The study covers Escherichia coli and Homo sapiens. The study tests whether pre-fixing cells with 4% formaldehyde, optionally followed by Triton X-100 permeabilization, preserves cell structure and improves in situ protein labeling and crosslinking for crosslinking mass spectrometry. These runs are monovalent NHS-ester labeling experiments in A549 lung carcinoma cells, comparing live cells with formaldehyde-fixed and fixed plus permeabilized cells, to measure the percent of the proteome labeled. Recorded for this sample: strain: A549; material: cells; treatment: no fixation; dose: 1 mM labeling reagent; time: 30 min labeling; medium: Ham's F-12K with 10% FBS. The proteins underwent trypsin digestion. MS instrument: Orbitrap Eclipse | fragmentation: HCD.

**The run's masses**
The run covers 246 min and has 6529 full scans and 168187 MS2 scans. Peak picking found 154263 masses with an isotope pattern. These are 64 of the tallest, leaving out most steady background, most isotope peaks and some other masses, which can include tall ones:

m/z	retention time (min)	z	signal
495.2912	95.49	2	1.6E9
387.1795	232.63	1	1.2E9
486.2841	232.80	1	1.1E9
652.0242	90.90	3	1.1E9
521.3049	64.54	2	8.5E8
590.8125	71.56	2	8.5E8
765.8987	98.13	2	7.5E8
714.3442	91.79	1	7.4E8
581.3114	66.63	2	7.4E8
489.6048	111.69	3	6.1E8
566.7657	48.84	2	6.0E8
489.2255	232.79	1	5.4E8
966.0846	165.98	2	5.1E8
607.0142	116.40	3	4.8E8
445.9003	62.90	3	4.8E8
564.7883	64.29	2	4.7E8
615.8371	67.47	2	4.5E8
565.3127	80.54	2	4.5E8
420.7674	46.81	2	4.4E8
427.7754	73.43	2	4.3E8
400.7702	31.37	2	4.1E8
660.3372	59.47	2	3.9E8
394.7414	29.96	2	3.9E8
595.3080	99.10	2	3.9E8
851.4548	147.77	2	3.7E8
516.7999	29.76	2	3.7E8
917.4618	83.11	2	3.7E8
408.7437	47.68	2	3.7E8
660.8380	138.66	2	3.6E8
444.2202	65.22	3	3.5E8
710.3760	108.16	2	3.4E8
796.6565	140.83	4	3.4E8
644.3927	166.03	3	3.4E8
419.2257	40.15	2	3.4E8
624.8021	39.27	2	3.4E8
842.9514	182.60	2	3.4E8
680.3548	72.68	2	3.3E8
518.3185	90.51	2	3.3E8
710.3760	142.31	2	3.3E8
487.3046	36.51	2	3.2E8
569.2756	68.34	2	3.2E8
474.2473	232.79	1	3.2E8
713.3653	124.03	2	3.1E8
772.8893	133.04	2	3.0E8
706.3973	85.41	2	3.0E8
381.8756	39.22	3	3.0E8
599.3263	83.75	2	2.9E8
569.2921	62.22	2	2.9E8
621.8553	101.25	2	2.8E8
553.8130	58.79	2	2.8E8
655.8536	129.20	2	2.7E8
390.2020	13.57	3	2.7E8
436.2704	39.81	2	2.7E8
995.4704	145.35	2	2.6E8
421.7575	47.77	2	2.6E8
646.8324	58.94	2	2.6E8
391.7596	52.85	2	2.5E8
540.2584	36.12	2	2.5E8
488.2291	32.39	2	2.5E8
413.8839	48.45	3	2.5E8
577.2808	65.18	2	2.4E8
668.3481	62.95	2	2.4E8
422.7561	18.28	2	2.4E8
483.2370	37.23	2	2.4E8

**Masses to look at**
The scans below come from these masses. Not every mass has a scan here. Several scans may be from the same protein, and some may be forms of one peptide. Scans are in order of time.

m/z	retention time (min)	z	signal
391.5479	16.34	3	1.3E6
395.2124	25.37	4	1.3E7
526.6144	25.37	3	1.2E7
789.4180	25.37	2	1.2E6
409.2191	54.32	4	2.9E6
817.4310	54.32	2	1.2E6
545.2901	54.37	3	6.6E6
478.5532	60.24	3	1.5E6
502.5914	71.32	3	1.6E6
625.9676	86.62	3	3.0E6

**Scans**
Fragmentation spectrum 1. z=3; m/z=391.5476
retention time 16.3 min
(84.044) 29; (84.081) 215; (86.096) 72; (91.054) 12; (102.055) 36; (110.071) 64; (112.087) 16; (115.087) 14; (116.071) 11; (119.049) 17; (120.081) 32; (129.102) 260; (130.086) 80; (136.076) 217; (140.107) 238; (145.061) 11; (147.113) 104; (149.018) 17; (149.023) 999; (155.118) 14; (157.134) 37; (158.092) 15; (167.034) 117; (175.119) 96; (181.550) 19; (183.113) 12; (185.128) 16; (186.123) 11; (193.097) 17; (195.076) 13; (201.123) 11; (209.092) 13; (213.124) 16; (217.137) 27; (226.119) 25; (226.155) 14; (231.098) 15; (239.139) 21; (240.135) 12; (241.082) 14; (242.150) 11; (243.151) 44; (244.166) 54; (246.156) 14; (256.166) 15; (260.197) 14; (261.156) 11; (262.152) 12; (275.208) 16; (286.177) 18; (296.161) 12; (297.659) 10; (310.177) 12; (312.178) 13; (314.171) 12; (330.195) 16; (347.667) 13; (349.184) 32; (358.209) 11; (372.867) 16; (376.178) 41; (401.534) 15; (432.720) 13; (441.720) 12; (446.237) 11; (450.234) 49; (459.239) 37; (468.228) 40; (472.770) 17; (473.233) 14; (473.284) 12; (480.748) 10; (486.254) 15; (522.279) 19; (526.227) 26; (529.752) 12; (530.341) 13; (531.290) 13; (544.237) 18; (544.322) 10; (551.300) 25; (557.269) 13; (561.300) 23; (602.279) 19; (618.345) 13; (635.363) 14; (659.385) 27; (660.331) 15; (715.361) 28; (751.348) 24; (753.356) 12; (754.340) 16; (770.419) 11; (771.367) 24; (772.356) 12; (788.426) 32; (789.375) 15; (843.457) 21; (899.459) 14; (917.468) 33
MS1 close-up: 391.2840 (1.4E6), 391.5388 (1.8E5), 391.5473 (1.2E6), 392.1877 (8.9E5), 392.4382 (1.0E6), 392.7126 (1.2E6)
Shortlist:
1. AIAKAVEDEAR: very likely, 90%
Protein: Glycerol-3-phosphate acyltransferase (plsB, P58130, Escherichia coli)
Ion assignments:
84.044  E-H2O immonium
84.081  K-NH3 immonium
86.096  L/I immonium
102.055  E immonium
112.087  R-NH3 immonium
157.134  a2+
158.092  y1-NH3+
175.119  y1+
185.128  b2+
246.156  y2+
256.166  b3+
450.234  y8-H2O++
459.239  y8++
551.300  y10++
771.367  y7-H2O+
789.375  y7+
899.459  y8-H2O+
917.468  y8+

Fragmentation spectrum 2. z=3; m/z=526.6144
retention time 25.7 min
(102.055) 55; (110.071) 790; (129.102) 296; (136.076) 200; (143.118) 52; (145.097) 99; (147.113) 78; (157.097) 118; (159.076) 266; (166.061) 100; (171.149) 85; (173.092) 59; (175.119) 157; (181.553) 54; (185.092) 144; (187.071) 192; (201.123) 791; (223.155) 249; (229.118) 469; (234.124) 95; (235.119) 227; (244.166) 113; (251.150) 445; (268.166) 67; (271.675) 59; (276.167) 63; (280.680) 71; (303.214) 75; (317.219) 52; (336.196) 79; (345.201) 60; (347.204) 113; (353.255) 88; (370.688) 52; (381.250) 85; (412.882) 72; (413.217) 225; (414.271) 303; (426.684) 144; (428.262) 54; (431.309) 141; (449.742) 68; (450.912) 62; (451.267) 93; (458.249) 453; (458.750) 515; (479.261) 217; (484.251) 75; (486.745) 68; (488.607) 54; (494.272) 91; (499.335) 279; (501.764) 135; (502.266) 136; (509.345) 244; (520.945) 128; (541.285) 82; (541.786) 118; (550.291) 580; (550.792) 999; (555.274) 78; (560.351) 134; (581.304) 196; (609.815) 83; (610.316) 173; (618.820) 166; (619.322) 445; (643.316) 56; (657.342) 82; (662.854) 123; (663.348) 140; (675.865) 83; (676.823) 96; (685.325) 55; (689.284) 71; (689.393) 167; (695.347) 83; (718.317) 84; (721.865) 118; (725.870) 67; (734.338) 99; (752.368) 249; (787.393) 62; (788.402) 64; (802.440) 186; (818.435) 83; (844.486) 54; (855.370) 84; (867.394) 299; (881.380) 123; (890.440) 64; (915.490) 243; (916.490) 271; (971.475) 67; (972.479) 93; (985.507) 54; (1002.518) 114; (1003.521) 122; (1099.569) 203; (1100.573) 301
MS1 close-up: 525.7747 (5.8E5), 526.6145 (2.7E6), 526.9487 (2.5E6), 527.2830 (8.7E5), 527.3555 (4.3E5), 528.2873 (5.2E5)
Shortlist:
1. DLLHPSPEEEKRK: near certain, 99%
Protein: Small ribosomal subunit protein eS27 (RPS27, P42677)
Ion assignments:
102.055  E immonium
110.071  H immonium
129.102  y1-H2O+
147.113  y1+
201.123  a2+
229.118  b2+
271.675  y4-H2O++
280.680  y4++
303.214  y2+
336.196  y5-H2O++
345.201  y5++
412.882  y10+++
431.309  y3+
451.267  a4+
458.249  y7++
458.750  y7++ isotope
479.261  b4+
501.764  y8++
502.266  y8++ isotope
541.285  y9-H2O++
550.291  y9++
560.351  y4+
609.815  y10-H2O++
618.820  y10++
663.348  b6+
689.393  y5+
818.435  y6+
915.490  y7+
916.490  y7+ isotope
1002.518  y8+
1003.521  y8+ isotope
1099.569  y9+

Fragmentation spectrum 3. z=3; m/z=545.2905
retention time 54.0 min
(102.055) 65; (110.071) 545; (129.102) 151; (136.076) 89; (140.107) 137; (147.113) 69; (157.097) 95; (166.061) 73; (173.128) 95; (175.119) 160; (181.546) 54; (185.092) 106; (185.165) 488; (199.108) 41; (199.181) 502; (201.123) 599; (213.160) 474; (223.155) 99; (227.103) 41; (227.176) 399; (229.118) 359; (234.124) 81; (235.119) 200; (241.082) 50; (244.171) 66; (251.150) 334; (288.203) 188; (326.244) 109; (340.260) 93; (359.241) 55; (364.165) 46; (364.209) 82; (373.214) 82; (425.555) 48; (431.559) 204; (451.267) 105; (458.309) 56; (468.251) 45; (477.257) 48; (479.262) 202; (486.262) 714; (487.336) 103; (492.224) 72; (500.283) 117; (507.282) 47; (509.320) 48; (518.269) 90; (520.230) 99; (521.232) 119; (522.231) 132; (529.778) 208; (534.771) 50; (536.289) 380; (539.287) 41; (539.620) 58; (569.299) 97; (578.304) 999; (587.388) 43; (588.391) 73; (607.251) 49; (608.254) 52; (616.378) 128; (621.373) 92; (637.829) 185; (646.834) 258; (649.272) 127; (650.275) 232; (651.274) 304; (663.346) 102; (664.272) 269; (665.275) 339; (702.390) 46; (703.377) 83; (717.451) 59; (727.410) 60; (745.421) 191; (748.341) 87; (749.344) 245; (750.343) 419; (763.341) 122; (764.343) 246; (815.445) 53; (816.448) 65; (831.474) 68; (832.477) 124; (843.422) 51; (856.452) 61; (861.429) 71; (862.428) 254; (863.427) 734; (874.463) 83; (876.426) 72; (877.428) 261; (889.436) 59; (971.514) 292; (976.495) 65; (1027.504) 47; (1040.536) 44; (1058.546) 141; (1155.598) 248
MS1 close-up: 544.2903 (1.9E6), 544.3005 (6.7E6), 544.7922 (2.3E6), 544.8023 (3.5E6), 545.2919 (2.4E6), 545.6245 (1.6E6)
Against scan 2, the neutral mass is about 56.03 Da heavier. The peaks in common include scan 2's b2+, b4+, b6+ and y1+. Shifted by that mass, divided by the ion's charge: that scan's y3+ to 487.336, y4+ to 616.378, y5+ to 745.421, y5++ to 373.214, y6+ to 874.463.
Shortlist:
1. DLLHPSPEEEK[Propionyl]RK: likely, 80%
2. something unlisted: long shot, 20%
Protein: Small ribosomal subunit protein eS27 (RPS27, P42677), if the peptide is right
Ion assignments:
102.055  E immonium
110.071  H immonium
129.102  y1-H2O+
147.113  y1+
201.123  a2+
229.118  b2+
244.171  y3++
364.209  y5-H2O++
373.214  y5++
431.559  y10+++
451.267  a4+
477.257  y7-H2O++
479.262  b4+
486.262  y7++
487.336  y3+
529.778  y8++
539.287  parent-H2O+++
539.620  parent-NH3+++
569.299  y9-H2O++
578.304  y9++
616.378  y4+
637.829  y10-H2O++
646.834  y10++
663.346  b6+
703.377  y11++
727.410  y5-H2O+
745.421  y5+
856.452  y6-H2O+
874.463  y6+
889.436  b8+
971.514  y7+
1040.536  y8-H2O+
1058.546  y8+
1155.598  y9+

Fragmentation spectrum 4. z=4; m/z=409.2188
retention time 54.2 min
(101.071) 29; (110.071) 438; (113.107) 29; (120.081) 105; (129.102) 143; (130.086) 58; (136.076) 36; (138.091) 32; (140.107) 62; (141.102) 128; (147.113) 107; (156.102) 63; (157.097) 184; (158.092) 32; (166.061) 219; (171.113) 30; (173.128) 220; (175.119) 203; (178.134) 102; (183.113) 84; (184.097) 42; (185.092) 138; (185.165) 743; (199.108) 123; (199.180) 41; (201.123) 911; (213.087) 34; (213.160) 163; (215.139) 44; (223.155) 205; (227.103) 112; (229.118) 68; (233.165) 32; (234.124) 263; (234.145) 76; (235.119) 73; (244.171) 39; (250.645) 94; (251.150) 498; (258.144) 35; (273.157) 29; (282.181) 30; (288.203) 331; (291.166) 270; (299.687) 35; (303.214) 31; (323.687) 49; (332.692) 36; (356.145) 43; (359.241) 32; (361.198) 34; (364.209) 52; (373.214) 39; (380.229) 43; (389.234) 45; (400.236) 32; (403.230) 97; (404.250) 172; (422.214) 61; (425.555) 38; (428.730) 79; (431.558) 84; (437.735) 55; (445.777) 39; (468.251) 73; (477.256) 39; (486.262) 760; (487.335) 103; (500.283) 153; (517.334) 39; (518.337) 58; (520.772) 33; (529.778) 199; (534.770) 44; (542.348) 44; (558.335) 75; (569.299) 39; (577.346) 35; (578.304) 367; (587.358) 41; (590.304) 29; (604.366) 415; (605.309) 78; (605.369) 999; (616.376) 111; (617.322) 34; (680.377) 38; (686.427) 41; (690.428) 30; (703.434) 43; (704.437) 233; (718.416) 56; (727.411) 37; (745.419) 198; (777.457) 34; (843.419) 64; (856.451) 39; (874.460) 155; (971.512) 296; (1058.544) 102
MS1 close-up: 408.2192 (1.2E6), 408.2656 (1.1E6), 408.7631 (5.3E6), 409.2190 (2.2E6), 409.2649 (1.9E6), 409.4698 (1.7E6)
Against scan 2, the neutral mass is about 56.02 Da heavier. Shared peaks include scan 2's b2+, y1+ and y2+. Moved by the same mass, divided by the ion's charge: that scan's y3+ to 487.335, y4+ to 616.376, y5+ to 745.419, y5++ to 373.214, y6+ to 874.460.
Shortlist:
1. DLLHPSPEEEK[Propionyl]RK: very likely, 90%
Protein: Small ribosomal subunit protein eS27 (RPS27, P42677)
Ion assignments:
110.071  H immonium
129.102  y1-H2O+
130.086  y1-NH3+
147.113  y1+
201.123  a2+
229.118  b2+
244.171  y3++
299.687  y4-H2O++
303.214  y2+
356.145  int(PEE)
364.209  y5-H2O++
373.214  y5++
428.730  y6-H2O++
431.558  y10+++
437.735  y6++
477.256  y7-H2O++
486.262  y7++
487.335  y3+
520.772  y8-H2O++
529.778  y8++
569.299  y9-H2O++
578.304  y9++
616.376  y4+
727.411  y5-H2O+
745.419  y5+
856.451  y6-H2O+
874.460  y6+
971.512  y7+
1058.544  y8+

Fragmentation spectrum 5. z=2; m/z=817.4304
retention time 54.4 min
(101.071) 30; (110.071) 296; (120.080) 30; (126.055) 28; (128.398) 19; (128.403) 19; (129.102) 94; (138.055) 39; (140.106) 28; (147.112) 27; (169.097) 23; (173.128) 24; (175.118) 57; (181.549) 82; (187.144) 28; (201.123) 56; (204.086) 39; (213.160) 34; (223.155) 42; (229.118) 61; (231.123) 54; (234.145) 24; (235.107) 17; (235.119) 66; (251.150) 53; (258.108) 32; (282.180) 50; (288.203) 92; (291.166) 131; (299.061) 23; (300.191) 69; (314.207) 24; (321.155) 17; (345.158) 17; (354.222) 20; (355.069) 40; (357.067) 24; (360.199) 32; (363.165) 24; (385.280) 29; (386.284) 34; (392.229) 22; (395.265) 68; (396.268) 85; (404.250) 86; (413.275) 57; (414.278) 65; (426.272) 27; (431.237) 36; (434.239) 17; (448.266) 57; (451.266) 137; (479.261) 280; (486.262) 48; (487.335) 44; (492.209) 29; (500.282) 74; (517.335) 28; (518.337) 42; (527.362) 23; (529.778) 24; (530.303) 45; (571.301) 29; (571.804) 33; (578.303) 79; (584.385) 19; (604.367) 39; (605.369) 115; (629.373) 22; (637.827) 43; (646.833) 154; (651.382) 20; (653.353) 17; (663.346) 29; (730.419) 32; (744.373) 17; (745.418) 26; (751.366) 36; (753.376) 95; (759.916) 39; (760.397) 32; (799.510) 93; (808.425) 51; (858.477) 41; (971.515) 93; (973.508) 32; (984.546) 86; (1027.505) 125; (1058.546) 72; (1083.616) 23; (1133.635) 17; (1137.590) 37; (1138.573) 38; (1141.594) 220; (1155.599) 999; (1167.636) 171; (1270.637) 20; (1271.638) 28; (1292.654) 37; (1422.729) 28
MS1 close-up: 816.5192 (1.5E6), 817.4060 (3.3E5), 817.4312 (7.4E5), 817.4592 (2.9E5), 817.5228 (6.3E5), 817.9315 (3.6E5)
The same neutral mass as scan 4, in a different charge state and at about the same time. The peaks in common include that scan's y1+, y3+, y5+, y7+, y7++, y8+, y8++ and y9++.
Shortlist:
1. DLLHPSPEEEK[Propionyl]RK: very likely, 90%
Protein: Small ribosomal subunit protein eS27 (RPS27, P42677)
Ion assignments:
110.071  H immonium
129.102  y1-H2O+
147.112  y1+
201.123  a2+
223.155  int(LH-CO)
229.118  b2+
235.119  int(HP)
251.150  int(LH)
314.207  a3+
451.266  a4+
479.261  b4+
486.262  y7++
487.335  y3+
529.778  y8++
578.303  y9++
637.827  y10-H2O++
646.833  y10++
663.346  b6+
744.373  b12++
745.418  y5+
759.916  y12++
760.397  b7+
808.425  parent-H2O++
971.515  y7+
1058.546  y8+
1137.590  y9-H2O+
1138.573  y9-NH3+
1155.599  y9+
1292.654  y10+

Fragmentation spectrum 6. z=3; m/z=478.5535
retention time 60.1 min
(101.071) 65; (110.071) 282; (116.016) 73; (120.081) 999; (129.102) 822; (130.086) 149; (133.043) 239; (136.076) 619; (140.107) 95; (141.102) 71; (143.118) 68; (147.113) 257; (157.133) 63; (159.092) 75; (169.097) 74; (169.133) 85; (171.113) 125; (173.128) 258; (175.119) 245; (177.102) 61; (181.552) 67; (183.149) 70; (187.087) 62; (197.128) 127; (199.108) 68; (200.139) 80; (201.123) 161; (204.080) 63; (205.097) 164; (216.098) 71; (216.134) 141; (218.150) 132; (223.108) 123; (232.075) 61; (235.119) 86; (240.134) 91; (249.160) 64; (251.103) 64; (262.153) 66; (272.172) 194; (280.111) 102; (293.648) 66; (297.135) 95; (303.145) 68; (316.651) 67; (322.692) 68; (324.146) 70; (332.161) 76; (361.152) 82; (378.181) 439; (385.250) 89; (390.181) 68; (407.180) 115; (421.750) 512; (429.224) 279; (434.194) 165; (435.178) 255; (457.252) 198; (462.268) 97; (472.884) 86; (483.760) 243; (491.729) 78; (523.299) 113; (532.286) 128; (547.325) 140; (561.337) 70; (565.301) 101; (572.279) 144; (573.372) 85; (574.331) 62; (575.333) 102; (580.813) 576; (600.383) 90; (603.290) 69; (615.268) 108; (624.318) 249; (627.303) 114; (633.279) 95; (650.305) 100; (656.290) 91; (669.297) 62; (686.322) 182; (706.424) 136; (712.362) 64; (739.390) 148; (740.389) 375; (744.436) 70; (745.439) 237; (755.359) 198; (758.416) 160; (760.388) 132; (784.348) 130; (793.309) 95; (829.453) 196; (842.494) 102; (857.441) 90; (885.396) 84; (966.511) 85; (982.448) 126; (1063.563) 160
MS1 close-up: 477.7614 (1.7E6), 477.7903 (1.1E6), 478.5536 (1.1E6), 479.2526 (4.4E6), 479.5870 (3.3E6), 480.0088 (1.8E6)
Shortlist:
1. QWHPTC[Carbamidomethyl]FVC[Carbamidomethyl]AK: near certain, 99%
Protein: LIM and cysteine-rich domains protein 1 (LMCD1, Q9NZU5)
Ion assignments:
101.071  a1+
110.071  H immonium
120.081  F immonium
129.102  y1-H2O+
130.086  y1-NH3+
133.043  C(cam) immonium
147.113  y1+
159.092  W immonium
200.139  y2-H2O+
201.123  y2-NH3+
218.150  y2+
297.135  b2-H2O+
316.651  b5-H2O++
361.152  y3-NH3+
378.181  y3+
434.194  b3-H2O+
435.178  b3-NH3+
491.729  y8++
624.318  y5+
633.279  b5-NH3+
650.305  b5+
784.348  y6+
793.309  b6-NH3+
885.396  y7+
982.448  y8+
Further peaks fit a co-eluting peptide: FGAPPHAGGGIGLER/3 at m/z 479.25, with y1+ 175.119, b2+ 205.097, y8+ 758.416, y9+ 829.453, y10+ 966.511, y11+ 1063.563

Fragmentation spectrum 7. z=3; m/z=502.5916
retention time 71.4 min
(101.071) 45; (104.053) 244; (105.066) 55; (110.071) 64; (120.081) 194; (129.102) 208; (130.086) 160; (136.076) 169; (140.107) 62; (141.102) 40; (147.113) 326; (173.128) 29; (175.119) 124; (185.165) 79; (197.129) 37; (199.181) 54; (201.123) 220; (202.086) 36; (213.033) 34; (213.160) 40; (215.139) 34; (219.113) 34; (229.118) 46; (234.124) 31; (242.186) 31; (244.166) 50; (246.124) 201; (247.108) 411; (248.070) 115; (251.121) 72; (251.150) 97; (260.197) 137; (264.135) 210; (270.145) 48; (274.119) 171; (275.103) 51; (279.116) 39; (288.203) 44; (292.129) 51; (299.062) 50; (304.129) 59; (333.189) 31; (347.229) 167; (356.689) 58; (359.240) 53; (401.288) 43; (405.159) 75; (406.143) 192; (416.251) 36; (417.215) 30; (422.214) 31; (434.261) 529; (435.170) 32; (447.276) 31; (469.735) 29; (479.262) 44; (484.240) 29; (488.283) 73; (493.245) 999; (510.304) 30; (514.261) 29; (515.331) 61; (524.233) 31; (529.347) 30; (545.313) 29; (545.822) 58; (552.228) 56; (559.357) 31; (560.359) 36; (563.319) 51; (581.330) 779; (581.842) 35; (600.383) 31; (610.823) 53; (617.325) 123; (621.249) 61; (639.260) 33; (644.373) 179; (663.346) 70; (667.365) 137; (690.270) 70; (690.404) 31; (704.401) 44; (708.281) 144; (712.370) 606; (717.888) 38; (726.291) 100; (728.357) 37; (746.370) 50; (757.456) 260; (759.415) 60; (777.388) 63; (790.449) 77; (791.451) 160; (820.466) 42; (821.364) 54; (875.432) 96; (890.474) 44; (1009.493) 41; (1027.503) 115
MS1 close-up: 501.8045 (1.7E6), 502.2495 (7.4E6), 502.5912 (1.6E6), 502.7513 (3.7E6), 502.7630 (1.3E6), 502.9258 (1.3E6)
Shortlist:
1. DLLHPSPEEEK[Propionyl]R: toss-up, 40%
2. something unlisted: toss-up, 60%
Protein: Small ribosomal subunit protein eS27 (RPS27, P42677), if the peptide is right
Ion assignments:
110.071  H immonium
175.119  y1+
201.123  a2+
229.118  b2+
359.240  y2+
422.214  y6++
479.262  b4+
488.283  y3+
514.261  y8++
617.325  y4+
663.346  b6+
728.357  y5-H2O+
746.370  y5+
1009.493  y8-H2O+
1027.503  y8+

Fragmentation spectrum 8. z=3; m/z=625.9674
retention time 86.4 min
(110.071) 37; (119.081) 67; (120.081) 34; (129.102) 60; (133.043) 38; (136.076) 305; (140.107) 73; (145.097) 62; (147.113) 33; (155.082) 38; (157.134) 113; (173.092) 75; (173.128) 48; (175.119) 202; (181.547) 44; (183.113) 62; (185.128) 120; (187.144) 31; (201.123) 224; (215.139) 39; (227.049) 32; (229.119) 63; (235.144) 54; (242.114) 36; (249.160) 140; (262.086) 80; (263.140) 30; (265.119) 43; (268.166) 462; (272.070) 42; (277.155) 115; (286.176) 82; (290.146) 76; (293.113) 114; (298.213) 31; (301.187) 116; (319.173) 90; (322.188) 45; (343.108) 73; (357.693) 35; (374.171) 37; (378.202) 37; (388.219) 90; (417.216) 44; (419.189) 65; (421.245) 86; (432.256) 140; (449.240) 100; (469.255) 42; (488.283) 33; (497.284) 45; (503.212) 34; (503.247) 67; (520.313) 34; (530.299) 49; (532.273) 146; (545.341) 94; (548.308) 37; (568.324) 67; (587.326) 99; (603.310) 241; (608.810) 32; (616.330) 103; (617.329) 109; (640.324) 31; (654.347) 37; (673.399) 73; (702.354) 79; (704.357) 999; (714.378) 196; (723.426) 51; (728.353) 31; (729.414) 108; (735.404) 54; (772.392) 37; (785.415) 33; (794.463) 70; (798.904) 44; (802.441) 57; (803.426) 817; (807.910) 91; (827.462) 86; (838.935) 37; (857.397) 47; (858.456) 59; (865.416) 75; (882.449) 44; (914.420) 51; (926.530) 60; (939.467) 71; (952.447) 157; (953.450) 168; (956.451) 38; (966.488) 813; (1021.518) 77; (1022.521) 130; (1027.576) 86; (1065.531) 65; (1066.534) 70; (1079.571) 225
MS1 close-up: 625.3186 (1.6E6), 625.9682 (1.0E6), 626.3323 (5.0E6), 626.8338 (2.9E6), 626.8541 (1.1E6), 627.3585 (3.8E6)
Shortlist:
1. K[Propionyl]HFVC[Carbamidomethyl]EGC[Carbamidomethyl]EQLLSGR: long shot, 30%
2. [Propionyl]-KHFVC[Carbamidomethyl]EGC[Carbamidomethyl]EQLLSGR: long shot, 10%
3. something unlisted: toss-up, 60%
Protein: LIM and cysteine-rich domains protein 1 (LMCD1, Q9NZU5), if the peptide is right
Ion assignments under the best match:
110.071  H immonium
120.081  F immonium
133.043  C(cam) immonium
157.134  a1+
175.119  y1+
319.173  y3+
322.188  b2+
432.256  y4+
469.255  b3+
545.341  y5+
568.324  b4+
673.399  y6+
728.353  b5+
785.415  y7-NH3+
802.441  y7+
857.397  b6+
914.420  b7+

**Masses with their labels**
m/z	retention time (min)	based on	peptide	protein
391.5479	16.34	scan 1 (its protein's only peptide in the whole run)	AIAKAVEDEAR	plsB (rests on one peptide)
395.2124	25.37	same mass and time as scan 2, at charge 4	DLLHPSPEEEKRK	RPS27
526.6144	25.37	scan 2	DLLHPSPEEEKRK	RPS27
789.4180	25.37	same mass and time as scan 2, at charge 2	DLLHPSPEEEKRK	RPS27
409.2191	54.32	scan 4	DLLHPSPEEEK[Propionyl]RK	RPS27
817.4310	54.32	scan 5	DLLHPSPEEEK[Propionyl]RK	RPS27
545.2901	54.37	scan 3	DLLHPSPEEEK[Propionyl]RK (uncertain)	RPS27, if the peptide is right
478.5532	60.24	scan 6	QWHPTC[Carbamidomethyl]FVC[Carbamidomethyl]AK	LMCD1
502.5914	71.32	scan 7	DLLHPSPEEEK[Propionyl]R (only a guess)	RPS27, if the peptide is right
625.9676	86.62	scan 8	K[Propionyl]HFVC[Carbamidomethyl]EGC[Carbamidomethyl]EQLLSGR (only a guess)	LMCD1, if the peptide is right